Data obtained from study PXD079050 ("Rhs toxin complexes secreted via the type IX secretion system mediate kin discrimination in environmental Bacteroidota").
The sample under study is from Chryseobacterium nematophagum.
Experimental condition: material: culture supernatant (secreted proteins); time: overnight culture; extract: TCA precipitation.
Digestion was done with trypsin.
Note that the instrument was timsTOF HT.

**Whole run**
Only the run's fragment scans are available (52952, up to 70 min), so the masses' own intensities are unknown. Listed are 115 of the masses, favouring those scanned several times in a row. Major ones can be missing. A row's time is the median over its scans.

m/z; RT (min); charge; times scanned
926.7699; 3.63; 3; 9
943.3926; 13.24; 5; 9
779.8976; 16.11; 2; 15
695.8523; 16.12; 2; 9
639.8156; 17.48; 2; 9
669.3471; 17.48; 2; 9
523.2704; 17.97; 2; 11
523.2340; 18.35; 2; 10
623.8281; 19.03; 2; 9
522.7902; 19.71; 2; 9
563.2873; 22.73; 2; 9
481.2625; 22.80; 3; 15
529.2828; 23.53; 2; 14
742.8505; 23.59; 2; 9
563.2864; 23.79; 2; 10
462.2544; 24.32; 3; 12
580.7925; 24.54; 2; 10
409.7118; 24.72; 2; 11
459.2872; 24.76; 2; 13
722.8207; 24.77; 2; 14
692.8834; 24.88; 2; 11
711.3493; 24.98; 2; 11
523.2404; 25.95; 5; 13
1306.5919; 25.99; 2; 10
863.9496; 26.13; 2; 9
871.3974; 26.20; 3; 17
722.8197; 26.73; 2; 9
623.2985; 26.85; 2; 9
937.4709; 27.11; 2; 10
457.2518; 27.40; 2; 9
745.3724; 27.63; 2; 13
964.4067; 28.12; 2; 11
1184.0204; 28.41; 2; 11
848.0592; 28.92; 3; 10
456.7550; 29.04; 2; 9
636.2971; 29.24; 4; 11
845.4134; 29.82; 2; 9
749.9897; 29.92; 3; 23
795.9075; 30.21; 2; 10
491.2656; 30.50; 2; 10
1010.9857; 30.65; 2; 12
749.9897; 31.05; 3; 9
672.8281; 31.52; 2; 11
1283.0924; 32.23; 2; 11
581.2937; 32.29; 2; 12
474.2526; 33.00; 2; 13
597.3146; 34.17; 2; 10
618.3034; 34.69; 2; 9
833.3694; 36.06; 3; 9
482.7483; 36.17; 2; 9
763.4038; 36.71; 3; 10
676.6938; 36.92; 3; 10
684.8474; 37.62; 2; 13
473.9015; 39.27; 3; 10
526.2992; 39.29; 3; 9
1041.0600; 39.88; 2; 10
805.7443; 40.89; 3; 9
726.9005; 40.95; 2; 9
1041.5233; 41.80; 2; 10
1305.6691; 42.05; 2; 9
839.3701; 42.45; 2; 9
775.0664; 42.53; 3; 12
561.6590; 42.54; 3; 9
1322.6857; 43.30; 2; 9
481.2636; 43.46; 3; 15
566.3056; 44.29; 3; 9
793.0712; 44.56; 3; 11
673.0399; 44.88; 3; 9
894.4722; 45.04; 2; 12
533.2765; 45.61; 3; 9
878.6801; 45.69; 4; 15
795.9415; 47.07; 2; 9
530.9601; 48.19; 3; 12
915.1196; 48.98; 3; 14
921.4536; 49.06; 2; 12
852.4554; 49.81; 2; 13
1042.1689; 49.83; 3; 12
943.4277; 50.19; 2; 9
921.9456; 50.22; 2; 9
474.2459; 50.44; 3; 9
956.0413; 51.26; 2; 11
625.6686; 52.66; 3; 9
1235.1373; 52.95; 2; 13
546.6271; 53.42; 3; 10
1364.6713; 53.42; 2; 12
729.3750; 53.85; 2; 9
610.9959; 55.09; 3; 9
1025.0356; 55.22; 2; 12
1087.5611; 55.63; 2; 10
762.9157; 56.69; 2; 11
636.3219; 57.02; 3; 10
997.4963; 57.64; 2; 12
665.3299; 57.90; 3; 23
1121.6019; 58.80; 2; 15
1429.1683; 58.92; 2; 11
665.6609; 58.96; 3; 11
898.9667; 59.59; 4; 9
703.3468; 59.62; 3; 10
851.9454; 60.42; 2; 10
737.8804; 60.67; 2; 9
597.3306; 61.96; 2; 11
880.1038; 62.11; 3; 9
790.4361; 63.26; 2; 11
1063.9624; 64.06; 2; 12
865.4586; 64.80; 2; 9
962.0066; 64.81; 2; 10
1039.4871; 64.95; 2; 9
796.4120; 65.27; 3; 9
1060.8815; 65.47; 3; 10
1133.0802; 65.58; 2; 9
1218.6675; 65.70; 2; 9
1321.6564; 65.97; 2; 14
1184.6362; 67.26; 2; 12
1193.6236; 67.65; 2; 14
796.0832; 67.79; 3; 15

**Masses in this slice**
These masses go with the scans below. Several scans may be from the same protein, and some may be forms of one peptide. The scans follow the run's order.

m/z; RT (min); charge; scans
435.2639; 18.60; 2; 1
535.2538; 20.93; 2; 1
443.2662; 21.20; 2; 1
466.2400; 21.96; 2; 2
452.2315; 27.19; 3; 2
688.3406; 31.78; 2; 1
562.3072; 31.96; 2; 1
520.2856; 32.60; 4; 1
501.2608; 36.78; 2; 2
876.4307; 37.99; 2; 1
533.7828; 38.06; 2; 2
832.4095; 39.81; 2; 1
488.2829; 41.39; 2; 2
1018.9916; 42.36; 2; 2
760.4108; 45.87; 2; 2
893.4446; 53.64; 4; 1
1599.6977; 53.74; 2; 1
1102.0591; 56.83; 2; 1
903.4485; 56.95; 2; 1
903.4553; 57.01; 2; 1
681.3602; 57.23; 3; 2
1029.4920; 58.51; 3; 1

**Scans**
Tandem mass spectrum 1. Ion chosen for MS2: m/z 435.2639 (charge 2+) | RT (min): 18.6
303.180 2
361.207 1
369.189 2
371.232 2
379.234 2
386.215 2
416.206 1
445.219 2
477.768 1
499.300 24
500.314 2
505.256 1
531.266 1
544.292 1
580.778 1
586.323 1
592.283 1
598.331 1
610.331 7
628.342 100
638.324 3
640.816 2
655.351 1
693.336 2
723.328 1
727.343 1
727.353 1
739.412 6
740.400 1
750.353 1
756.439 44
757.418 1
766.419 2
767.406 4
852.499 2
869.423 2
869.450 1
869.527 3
Top hit: IKEINPR, probability 90%
Source protein: Endonuclease/exonuclease/phosphatase family protein (D1632_04485, A0A3M7LFZ3)
Identified fragments: 369.189 is y3-NH3, 371.232 is b3, 386.215 is y3, 499.300 is y4, 610.331 is y5-H2O, 628.342 is y5, 739.412 is y6-NH3, 756.439 is y6, 869.527 is parent

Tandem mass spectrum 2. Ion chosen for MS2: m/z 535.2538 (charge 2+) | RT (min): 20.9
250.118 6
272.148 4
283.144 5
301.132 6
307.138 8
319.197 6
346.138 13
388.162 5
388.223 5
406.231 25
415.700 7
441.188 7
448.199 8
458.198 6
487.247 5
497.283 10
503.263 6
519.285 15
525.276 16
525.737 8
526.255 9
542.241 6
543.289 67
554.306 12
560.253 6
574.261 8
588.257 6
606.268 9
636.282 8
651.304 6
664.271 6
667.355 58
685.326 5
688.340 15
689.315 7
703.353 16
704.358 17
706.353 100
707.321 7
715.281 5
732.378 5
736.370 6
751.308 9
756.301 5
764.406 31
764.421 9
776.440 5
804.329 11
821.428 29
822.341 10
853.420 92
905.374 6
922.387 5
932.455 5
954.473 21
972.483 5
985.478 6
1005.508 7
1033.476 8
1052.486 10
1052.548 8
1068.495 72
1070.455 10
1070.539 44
Top hit: DTFYHSATK, probability 99%
Source protein: Endonuclease/exonuclease/phosphatase family protein (D1632_04485, A0A3M7LFZ3)
Identified fragments: 272.148 is y5^2+, 301.132 is YH internal, 319.197 is y3, 346.138 is b3-H2O, 388.162 is YHS internal, 388.223 is y4-H2O, 406.231 is y4, 448.199 is FYH internal, 525.276 is y5-H2O, 543.289 is y5, 636.282 is a5, 664.271 is b5, 688.340 is y6-H2O, 706.353 is y6, 751.308 is b6, 804.329 is b7-H2O, 822.341 is b7, 853.420 is y7, 905.374 is b8-H2O, 954.473 is y8

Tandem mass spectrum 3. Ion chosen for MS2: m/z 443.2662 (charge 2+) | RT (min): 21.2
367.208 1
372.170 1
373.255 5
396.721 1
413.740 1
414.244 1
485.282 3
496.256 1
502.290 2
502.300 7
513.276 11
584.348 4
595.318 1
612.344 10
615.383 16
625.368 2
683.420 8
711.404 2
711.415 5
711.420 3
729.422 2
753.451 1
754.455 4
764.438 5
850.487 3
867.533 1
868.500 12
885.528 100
Top hit: NRLEVVR, probability 99%
Source protein: Endonuclease/exonuclease/phosphatase family protein (D1632_04485, A0A3M7LFZ3)
Identified fragments: 367.208 is b3-NH3, 373.255 is y3, 485.282 is a4, 496.256 is b4-NH3, 502.300 is y4, 513.276 is b4, 584.348 is a5, 595.318 is b5-NH3, 612.344 is b5, 615.383 is y5, 683.420 is a6, 711.415 is b6, 754.455 is y6-NH3, 885.528 is parent

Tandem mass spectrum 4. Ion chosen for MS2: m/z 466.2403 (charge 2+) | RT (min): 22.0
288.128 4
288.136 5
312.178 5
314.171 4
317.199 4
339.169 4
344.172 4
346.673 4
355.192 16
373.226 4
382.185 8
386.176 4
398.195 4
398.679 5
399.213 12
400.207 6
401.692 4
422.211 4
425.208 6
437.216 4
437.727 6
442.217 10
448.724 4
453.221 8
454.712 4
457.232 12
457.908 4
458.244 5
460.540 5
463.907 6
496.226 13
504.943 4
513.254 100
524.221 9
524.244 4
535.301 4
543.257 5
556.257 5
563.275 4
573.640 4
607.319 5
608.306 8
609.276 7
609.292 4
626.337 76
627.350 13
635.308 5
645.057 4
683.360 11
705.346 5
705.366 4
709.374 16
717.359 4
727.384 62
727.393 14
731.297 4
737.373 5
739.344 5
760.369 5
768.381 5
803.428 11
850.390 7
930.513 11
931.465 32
Top hit: GFTINSHR, probability 99%
Source protein: Endonuclease/exonuclease/phosphatase family protein (D1632_04485, A0A3M7LFZ3)
Identified fragments: 288.136 is b3-H2O, 312.178 is y2, 355.192 is y6-H2O^2+, 382.185 is y3-NH3, 399.213 is y3, 437.727 is y7^2+, 457.232 is parent-H2O^2+, 496.226 is y4-NH3, 513.254 is y4, 626.337 is y5, 709.374 is y6-H2O, 727.384 is y6

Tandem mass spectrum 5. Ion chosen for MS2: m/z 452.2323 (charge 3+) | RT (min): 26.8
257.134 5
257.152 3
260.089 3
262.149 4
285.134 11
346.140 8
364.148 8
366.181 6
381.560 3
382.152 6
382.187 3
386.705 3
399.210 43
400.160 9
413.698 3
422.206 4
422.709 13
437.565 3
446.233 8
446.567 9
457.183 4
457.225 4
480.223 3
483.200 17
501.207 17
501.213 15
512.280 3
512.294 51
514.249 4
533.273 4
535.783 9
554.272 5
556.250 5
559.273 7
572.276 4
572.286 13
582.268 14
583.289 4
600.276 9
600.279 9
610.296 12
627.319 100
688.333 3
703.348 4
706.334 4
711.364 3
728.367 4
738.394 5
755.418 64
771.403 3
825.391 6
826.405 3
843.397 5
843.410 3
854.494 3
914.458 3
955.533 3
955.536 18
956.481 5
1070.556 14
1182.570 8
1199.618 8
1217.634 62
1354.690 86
Top hit: unknown

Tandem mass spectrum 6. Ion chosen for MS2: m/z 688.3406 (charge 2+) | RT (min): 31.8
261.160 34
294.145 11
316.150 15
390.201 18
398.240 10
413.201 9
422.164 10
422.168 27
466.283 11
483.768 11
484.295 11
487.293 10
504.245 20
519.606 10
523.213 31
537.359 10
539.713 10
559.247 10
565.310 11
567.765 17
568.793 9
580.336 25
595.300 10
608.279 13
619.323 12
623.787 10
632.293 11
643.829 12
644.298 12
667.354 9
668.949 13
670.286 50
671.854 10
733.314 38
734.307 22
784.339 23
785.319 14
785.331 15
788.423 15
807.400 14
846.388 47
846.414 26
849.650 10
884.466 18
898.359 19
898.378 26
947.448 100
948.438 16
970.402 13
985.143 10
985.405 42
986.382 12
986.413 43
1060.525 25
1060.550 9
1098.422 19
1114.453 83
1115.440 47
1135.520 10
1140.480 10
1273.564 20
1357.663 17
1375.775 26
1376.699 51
Top hit: TDVITINDEEAR, probability 90%
Source protein: Sugar kinase (D1632_14255, A0A3M7LBB5)
Identified fragments: 316.150 is b3, 504.245 is y4, 733.314 is y6, 846.388 is y7, 947.448 is y8, 1060.525 is y9
Further peaks fit a co-eluting peptide: FLESNNFTC(cam)DK [z=2] - 261.160 is b2, 390.201 is b3, 422.168 is y3, 670.286 is y5, 898.378 is y7, 985.405 is y8, 1114.453 is y9

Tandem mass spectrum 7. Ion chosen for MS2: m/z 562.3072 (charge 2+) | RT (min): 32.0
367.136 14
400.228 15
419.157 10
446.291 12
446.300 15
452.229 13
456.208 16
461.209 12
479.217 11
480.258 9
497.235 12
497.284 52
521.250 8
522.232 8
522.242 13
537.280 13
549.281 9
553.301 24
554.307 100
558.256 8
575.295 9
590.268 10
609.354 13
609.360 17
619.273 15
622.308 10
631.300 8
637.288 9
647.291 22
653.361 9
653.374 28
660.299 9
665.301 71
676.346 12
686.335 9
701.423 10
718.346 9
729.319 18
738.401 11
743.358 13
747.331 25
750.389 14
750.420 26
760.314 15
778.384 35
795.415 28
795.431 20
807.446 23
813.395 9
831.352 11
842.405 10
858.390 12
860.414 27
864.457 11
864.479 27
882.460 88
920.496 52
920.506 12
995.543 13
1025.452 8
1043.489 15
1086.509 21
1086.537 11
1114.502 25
Top hit: QLSGEYSLVK, probability 99%
Source protein: Sugar kinase (D1632_14255, A0A3M7LBB5)
Identified fragments: 446.300 is y4, 497.235 is b5-H2O, 553.301 is parent-H2O^2+, 609.360 is y5, 660.299 is b6-H2O, 738.401 is y6, 747.331 is b7-H2O, 778.384 is y7-NH3, 795.431 is y7, 860.414 is b8-H2O, 864.457 is y8-H2O, 882.460 is y8, 995.543 is y9

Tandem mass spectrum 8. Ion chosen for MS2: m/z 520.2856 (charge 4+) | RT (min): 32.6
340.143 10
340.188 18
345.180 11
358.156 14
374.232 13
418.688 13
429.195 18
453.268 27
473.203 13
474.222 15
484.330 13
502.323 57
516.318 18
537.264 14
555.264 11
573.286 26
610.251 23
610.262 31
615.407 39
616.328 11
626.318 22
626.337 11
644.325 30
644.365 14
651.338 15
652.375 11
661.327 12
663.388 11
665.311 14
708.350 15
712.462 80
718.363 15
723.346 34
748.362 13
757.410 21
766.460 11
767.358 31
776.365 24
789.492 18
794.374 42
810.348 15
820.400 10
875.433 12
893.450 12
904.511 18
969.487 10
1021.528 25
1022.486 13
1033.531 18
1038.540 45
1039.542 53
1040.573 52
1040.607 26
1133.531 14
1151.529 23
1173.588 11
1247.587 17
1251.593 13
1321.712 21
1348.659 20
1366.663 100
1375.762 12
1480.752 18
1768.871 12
Top hit: SKEEVAIHKNDDPIELIK, probability 99%
Source protein: Pyruvate dehydrogenase E1 component subunit alpha (pdhA, A0A3M7LD74)
Identified fragments: 340.188 is PIE internal, 345.180 is b3, 429.195 is EEVA internal, 453.268 is PIEL internal, 473.203 is KNDD internal, 474.222 is b4, 502.323 is y4, 573.286 is b5, 615.407 is y5, 616.328 is a6, 626.318 is b11^2+, 644.325 is b6, 712.462 is y6, 757.410 is b7, 1038.540 is y9-H2O, 1039.542 is y9-NH3, 1321.712 is y11, 1348.659 is b12-H2O, 1366.663 is b12

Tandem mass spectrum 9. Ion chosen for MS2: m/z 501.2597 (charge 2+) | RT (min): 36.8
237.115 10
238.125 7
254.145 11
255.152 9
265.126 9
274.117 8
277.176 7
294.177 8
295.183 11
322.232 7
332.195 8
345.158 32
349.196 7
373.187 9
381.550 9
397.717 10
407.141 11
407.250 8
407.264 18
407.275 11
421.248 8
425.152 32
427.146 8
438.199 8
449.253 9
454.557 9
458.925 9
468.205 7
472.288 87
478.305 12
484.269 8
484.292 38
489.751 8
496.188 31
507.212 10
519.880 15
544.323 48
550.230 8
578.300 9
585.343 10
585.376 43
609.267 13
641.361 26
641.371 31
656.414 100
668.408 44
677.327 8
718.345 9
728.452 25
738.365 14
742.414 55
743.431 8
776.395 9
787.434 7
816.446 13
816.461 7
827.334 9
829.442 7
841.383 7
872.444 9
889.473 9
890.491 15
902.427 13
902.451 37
Top hit: VC(cam)TYAIFK, probability 90%
Source protein: Endonuclease/exonuclease/phosphatase family protein (D1632_04485, A0A3M7LFZ3)
Identified fragments: 294.177 is y2, 407.264 is y3, 478.305 is y4, 641.361 is y5, 742.414 is y6, 902.451 is y7

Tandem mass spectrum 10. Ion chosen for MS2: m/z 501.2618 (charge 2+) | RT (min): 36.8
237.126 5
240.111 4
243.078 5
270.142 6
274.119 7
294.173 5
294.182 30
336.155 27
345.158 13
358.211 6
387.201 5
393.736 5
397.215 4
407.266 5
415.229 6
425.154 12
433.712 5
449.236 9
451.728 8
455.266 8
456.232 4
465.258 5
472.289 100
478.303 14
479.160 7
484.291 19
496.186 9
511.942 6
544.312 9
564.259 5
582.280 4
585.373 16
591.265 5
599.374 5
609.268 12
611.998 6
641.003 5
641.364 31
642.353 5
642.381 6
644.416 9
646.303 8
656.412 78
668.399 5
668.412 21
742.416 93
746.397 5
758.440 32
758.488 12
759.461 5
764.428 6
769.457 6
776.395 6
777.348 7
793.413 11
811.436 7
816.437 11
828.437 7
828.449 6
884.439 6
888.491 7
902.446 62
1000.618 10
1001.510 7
Same precursor as scan 9 and at about the same time. Recurring here: that scan's y2, y3, y4, y5, y6 and y7.
Top hit: VC(cam)TYAIFK, probability 99%
Source protein: Endonuclease/exonuclease/phosphatase family protein (D1632_04485, A0A3M7LFZ3)
Identified fragments: 294.182 is y2, 336.155 is TYA internal, 407.266 is y3, 451.728 is y7^2+, 478.303 is y4, 496.186 is C(cam)TYA internal, 641.364 is y5, 742.416 is y6, 884.439 is y7-H2O, 902.446 is y7, 1001.510 is parent

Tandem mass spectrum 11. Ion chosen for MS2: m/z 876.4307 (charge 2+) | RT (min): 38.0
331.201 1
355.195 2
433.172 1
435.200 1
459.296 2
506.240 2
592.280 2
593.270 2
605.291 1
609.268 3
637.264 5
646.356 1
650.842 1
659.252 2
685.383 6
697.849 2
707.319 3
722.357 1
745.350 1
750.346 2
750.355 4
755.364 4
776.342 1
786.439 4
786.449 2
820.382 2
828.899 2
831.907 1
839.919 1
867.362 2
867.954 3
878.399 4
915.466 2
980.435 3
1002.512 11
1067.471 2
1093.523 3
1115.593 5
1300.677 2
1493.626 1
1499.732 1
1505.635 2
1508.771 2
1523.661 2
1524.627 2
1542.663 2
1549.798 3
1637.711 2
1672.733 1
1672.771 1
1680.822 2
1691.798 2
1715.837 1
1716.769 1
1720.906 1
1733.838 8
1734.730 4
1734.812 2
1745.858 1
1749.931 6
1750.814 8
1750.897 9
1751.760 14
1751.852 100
Top hit: SDTFWLSETPEKPSK, probability 99%
Source protein: Endonuclease/exonuclease/phosphatase family protein (D1632_04485, A0A3M7LFZ3)
Identified fragments: 331.201 is y3, 433.172 is b4-H2O, 459.296 is y4, 609.268 is a5, 637.264 is b5, 685.383 is y6, 722.357 is a6, 750.346 is b6, 786.439 is y7, 915.466 is y8, 1002.512 is y9, 1067.471 is b9, 1115.593 is y10, 1549.798 is y13, 1751.852 is parent

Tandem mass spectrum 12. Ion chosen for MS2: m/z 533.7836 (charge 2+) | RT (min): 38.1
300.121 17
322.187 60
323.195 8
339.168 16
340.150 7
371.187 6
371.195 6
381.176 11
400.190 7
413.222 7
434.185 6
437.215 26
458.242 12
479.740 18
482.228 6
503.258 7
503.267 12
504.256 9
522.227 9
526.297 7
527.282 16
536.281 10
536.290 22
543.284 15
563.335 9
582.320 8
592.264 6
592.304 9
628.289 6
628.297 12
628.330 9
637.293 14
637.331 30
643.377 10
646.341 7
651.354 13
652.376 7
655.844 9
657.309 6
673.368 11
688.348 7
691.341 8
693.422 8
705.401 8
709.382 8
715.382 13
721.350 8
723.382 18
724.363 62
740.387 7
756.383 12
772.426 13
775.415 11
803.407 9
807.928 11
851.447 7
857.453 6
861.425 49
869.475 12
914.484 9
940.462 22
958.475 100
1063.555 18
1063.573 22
Top hit: no reliable match

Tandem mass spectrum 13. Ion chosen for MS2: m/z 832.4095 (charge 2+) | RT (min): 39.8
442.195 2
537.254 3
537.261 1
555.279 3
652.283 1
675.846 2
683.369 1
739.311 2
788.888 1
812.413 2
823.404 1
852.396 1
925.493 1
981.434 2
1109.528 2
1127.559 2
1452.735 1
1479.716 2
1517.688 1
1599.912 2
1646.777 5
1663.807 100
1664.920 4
Top hit: SPEQLKELSDMMQK, probability 99%
Source protein: GLPGLI family protein (D1632_03885, A0A3M7LGK6)
Identified fragments: 442.195 is b4, 537.254 is y4, 537.261 is b5-H2O, 555.279 is b5, 652.283 is y5, 675.846 is y11^2+, 683.369 is b6, 739.311 is y6, 788.888 is y13^2+, 812.413 is b7, 823.404 is parent-H2O^2+, 852.396 is y7, 925.493 is b8, 981.434 is y8, 1109.528 is y9, 1127.559 is b10, 1479.716 is y12, 1517.688 is b13, 1663.807 is parent

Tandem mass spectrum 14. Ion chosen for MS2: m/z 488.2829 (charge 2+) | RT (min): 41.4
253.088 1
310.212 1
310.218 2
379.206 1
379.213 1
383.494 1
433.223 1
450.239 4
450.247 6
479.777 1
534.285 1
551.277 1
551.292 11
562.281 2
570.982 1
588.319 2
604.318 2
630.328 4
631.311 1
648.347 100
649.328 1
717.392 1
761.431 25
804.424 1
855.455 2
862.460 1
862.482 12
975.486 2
Top hit: LTLPTAGFR, probability 99%
Source protein: Uncharacterized protein (D1632_14965, A0A3M7LBG2)
Identified fragments: 310.212 is b3-H2O, 379.206 is y3, 433.223 is y4-NH3, 450.247 is y4, 479.777 is parent-NH3^2+, 551.292 is y5, 630.328 is y6-H2O, 631.311 is y6-NH3, 648.347 is y6, 761.431 is y7, 862.482 is y8

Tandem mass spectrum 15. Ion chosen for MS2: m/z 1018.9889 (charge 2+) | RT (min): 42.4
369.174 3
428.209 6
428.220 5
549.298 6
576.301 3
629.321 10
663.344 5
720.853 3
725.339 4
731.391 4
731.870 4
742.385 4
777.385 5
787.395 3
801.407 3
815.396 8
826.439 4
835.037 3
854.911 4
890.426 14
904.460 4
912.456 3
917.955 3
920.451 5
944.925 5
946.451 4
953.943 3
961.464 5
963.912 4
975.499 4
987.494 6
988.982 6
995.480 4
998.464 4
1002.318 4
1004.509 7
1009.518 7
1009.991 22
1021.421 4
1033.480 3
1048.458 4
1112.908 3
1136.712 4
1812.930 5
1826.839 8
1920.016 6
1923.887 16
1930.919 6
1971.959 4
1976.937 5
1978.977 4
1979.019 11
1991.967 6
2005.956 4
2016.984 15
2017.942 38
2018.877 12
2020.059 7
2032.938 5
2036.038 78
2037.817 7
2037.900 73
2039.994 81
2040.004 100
Top hit: LPTSTEWSMLNNNSSVTR, probability 90%
Source protein: Uncharacterized protein (D1632_14965, A0A3M7LBG2)
Identified fragments: 549.298 is y5, 629.321 is b6, 663.344 is y6, 777.385 is y7, 787.395 is a7, 815.396 is b7, 953.943 is y17-NH3^2+, 987.494 is y9-NH3, 1004.509 is y9, 1009.991 is parent-H2O^2+, 1033.480 is b9, 1826.839 is y16, 1923.887 is y17

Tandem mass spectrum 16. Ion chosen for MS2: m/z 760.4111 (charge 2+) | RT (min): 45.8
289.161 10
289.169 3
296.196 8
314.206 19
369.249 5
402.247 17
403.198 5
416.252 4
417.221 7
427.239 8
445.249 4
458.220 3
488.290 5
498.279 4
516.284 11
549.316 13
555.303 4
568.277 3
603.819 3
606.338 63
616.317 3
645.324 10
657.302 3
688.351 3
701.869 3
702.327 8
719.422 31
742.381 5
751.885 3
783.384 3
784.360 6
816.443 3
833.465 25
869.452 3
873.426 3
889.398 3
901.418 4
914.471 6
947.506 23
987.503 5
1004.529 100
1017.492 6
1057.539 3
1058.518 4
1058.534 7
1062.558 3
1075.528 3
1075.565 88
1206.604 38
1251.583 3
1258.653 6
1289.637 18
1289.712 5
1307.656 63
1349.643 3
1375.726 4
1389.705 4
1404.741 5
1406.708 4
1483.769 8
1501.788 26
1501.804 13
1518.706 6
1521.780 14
Top hit: LVTMAGNNLGFIGGR, probability 99%
Source protein: Uncharacterized protein (D1632_14965, A0A3M7LBG2)
Identified fragments: 289.161 is y3, 296.196 is b3-H2O, 314.206 is b3, 402.247 is y4, 427.239 is b4-H2O, 445.249 is b4, 488.290 is a5, 498.279 is b5-H2O, 516.284 is b5, 549.316 is y5, 555.303 is b6-H2O, 606.338 is y6, 645.324 is y13-H2O^2+, 719.422 is y7, 783.384 is b8-H2O, 784.360 is b8-NH3, 816.443 is y8-NH3, 833.465 is y8, 914.471 is b9, 947.506 is y9, 987.503 is y10-NH3, 1004.529 is y10, 1058.534 is y11-NH3, 1075.565 is y11, 1206.604 is y12, 1289.637 is y13-H2O, 1307.656 is y13, 1389.705 is y14-NH3, 1406.708 is y14

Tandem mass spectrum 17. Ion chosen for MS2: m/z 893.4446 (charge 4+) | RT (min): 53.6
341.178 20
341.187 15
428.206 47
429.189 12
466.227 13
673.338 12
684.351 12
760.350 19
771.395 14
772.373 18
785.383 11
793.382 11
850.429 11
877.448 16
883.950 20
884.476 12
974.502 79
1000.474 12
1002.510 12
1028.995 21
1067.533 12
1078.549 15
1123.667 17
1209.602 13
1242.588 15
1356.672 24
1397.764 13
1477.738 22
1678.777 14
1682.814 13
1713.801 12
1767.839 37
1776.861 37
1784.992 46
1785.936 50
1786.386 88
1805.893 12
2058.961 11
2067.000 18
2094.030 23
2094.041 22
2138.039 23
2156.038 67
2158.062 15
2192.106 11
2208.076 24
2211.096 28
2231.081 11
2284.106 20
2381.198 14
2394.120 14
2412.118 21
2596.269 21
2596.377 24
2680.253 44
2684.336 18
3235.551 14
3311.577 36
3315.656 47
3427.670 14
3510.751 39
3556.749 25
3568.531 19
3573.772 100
Top hit: KQDVTDLLTYYHPDYFGVQEALPDQMKDIK, probability 90%
Source protein: Endonuclease/exonuclease/phosphatase family protein (D1632_04485, A0A3M7LFZ3)
Identified fragments: 877.448 is y7, 974.502 is y8, 1000.474 is b16^2+, 1028.995 is b17^2+, 1242.588 is b21^2+, 1477.738 is b12, 2094.030 is y18, 2138.039 is b18-H2O, 2156.038 is b18, 2231.081 is y19, 2284.106 is b19, 2394.120 is y20, 3311.577 is b28

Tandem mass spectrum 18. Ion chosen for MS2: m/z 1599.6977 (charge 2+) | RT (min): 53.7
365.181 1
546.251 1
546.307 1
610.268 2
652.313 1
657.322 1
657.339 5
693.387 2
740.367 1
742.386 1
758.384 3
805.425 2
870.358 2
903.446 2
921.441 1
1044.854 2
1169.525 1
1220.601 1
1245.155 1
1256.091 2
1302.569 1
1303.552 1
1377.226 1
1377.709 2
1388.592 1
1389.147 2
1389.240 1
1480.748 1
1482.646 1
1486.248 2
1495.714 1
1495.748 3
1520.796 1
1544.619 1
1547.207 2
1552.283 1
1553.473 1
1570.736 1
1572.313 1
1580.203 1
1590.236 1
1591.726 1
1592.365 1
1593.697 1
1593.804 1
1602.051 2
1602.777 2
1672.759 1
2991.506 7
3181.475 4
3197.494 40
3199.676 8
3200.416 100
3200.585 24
Top hit: VQMNAITYPAQGLEIYC(cam)TDC(cam)FGGNMGC(cam)K, probability 60%
Source protein: Uncharacterized protein (D1632_14965, A0A3M7LBG2), if the peptide is right
Identified fragments: 657.339 is b6, 740.367 is b7-H2O, 758.384 is b7, 870.358 is y8, 903.446 is b8-H2O, 921.441 is b8

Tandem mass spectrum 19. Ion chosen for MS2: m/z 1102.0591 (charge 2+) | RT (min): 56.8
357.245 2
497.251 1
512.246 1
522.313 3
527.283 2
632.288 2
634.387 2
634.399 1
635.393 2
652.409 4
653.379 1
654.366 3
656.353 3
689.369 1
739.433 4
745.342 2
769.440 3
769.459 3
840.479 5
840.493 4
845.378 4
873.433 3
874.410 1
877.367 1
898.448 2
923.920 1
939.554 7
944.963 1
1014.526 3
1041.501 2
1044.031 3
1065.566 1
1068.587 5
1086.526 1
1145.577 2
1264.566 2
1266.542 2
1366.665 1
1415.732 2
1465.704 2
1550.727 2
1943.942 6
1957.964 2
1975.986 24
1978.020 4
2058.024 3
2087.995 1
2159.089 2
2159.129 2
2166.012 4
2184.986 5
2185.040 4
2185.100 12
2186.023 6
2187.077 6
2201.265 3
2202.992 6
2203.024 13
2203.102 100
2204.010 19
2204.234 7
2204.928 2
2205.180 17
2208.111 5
Top hit: NLPLTLSGDFNLTDDTEPIK, probability 90%
Source protein: Endonuclease/exonuclease/phosphatase family protein (D1632_04485, A0A3M7LFZ3)
Identified fragments: 357.245 is y3, 634.387 is b6-H2O, 652.409 is b6, 739.433 is b7, 874.410 is y16-H2O^2+, 1145.577 is y10, 1943.942 is b18, 1957.964 is y18-H2O, 1975.986 is y18

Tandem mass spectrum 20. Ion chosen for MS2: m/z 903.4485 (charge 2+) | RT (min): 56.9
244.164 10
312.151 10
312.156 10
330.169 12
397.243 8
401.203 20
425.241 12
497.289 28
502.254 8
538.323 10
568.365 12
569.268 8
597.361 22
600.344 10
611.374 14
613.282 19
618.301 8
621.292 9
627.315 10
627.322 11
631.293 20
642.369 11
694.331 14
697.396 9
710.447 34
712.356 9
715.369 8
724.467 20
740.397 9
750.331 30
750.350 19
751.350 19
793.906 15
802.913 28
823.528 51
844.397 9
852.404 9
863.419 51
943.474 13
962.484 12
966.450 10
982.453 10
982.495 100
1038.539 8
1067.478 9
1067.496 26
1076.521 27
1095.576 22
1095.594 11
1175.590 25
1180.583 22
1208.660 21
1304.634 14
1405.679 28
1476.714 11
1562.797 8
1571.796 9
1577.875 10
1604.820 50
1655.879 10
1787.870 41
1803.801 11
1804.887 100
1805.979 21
Top hit: DTLATEVNVLEDFDPK, probability 99%
Source protein: Sugar kinase (D1632_14255, A0A3M7LBB5)
Identified fragments: 244.164 is y2, 312.156 is b3-H2O, 330.169 is b3, 401.203 is b4, 502.254 is b5, 613.282 is b6-H2O, 621.292 is y5, 631.293 is b6, 694.331 is y12-H2O^2+, 712.356 is b7-H2O, 750.331 is y6, 844.397 is b8, 863.419 is y7, 943.474 is b9, 962.484 is y8, 1038.539 is b10-H2O, 1076.521 is y9, 1175.590 is y10, 1304.634 is y11, 1405.679 is y12, 1476.714 is y13, 1571.796 is y14-H2O

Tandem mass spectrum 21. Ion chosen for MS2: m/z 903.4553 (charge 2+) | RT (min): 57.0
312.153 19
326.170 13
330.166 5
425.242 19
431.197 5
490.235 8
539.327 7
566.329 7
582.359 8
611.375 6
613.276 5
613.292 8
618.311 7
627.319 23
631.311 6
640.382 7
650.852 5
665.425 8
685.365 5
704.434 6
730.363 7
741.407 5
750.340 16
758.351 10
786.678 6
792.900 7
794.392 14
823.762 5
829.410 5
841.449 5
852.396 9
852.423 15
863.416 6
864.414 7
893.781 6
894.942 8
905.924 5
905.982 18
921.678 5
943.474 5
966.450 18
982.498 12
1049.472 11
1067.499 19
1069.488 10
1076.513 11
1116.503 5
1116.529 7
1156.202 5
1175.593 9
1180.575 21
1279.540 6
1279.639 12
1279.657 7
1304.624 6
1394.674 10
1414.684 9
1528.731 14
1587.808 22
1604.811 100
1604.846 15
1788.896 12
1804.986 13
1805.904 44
Same precursor as scan 20 and at about the same time. The peaks in common include that scan's b3, b9, y7 and y10.
Top hit: DTLATEVNVLEDFDPK, probability 90%
Source protein: Sugar kinase (D1632_14255, A0A3M7LBB5)
Identified fragments: 312.153 is b3-H2O, 330.166 is b3, 730.363 is b7, 863.416 is y7, 864.414 is y7 M+1, 943.474 is b9, 1175.593 is y10

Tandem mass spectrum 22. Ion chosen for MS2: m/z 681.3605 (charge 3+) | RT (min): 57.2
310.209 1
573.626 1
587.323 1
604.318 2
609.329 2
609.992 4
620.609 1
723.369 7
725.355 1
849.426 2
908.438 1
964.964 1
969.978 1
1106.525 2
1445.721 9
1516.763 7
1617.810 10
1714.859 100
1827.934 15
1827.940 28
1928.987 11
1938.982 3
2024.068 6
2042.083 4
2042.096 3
Compared with scan 14, the neutral mass is about 1066.51 Da heavier. Moved by the same mass: scan 14's y3 to 1445.721 (y12 here), y4 to 1516.763 (y13 here), y5 to 1617.810 (y14 here), y6 to 1714.859 (y15 here), y7 to 1827.940 (y16 here).
Top hit: LTLPTAGFRDFVDGTLYR, probability 90%
Source protein: Uncharacterized protein (D1632_14965, A0A3M7LBG2)
Identified fragments: 310.209 is b3-H2O, 609.329 is y5, 723.369 is y12^2+, 849.426 is y15-NH3^2+, 1445.721 is y12, 1516.763 is y13, 1617.810 is y14, 1714.859 is y15, 1827.940 is y16, 1928.987 is y17, 2042.083 is parent

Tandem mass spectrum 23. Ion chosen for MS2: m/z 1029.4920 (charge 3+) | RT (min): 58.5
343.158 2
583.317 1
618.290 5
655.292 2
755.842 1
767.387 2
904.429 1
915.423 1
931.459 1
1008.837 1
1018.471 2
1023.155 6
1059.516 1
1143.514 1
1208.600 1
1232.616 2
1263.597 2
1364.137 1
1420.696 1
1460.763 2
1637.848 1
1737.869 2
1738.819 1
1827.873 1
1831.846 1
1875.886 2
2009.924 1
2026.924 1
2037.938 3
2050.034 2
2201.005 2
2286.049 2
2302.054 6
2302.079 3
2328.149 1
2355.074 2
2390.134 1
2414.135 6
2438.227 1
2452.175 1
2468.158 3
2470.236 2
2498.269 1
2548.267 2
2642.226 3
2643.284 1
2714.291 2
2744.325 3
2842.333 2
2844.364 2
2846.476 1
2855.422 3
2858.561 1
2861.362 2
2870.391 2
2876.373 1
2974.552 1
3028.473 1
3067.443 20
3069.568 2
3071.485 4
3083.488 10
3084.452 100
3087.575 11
Top hit: QDVTDLLTYYHPDYFGVQEALPDQMK, probability 90%
Source protein: Endonuclease/exonuclease/phosphatase family protein (D1632_04485, A0A3M7LFZ3)
Identified fragments: 343.158 is b3, 618.290 is y5, 655.292 is b6-NH3, 767.387 is b7-H2O, 931.459 is y8, 1059.516 is y9, 1364.137 is y23-NH3^2+, 2009.924 is b17-H2O, 2037.938 is y17, 2201.005 is y18, 2302.054 is y19, 2452.175 is b21-NH3, 2643.284 is y22, 2744.325 is y23

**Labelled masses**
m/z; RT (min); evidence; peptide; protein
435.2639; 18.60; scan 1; IKEINPR; Endonuclease/exonuclease/phosphatase family protein (A0A3M7LFZ3)
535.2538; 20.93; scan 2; DTFYHSATK; Endonuclease/exonuclease/phosphatase family protein (A0A3M7LFZ3)
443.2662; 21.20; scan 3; NRLEVVR; Endonuclease/exonuclease/phosphatase family protein (A0A3M7LFZ3)
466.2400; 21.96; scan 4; GFTINSHR; Endonuclease/exonuclease/phosphatase family protein (A0A3M7LFZ3)
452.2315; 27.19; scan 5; no label; -
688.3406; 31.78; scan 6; TDVITINDEEAR; Sugar kinase (A0A3M7LBB5)
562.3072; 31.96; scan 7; QLSGEYSLVK; Sugar kinase (A0A3M7LBB5)
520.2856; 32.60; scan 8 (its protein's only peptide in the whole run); SKEEVAIHKNDDPIELIK; pdhA (rests on one peptide)
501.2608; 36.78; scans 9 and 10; VC(cam)TYAIFK; Endonuclease/exonuclease/phosphatase family protein (A0A3M7LFZ3)
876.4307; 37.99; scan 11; SDTFWLSETPEKPSK; Endonuclease/exonuclease/phosphatase family protein (A0A3M7LFZ3)
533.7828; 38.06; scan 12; no label; -
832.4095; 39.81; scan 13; SPEQLKELSDMMQK; GLPGLI family protein (A0A3M7LGK6)
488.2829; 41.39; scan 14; LTLPTAGFR; Uncharacterized protein (A0A3M7LBG2)
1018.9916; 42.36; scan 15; LPTSTEWSMLNNNSSVTR; Uncharacterized protein (A0A3M7LBG2)
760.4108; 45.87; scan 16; LVTMAGNNLGFIGGR; Uncharacterized protein (A0A3M7LBG2)
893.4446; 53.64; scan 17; KQDVTDLLTYYHPDYFGVQEALPDQMKDIK; Endonuclease/exonuclease/phosphatase family protein (A0A3M7LFZ3)
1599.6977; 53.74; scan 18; VQMNAITYPAQGLEIYC(cam)TDC(cam)FGGNMGC(cam)K (uncertain); Uncharacterized protein (A0A3M7LBG2), if the peptide is right
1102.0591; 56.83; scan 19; NLPLTLSGDFNLTDDTEPIK; Endonuclease/exonuclease/phosphatase family protein (A0A3M7LFZ3)
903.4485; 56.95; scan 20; DTLATEVNVLEDFDPK; Sugar kinase (A0A3M7LBB5)
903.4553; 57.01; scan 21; DTLATEVNVLEDFDPK; Sugar kinase (A0A3M7LBB5)
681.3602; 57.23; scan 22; LTLPTAGFRDFVDGTLYR; Uncharacterized protein (A0A3M7LBG2)
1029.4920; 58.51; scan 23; QDVTDLLTYYHPDYFGVQEALPDQMK; Endonuclease/exonuclease/phosphatase family protein (A0A3M7LFZ3)

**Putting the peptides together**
- Scans 1, 2, 3, 4, 9, 10, 11, 17, 19 and 23: 9 peptides of Endonuclease/exonuclease/phosphatase family protein (D1632_04485, A0A3M7LFZ3). These scans cover residues 44-73, 103-124, 133-140, 174-200, 208-216 and 244-251 of its 275 residues.
- Scans 6, 7, 20 and 21: 3 peptides of Sugar kinase (D1632_14255, A0A3M7LBB5). These scans cover residues 94-109 and 167-188 of its 307 residues.
- Scans 14, 15, 16 and 22: 4 peptides of Uncharacterized protein (D1632_14965, A0A3M7LBG2). These scans cover residues 130-144, 523-540 and 564-581 of its 629 residues. Scan 18 may belong here too.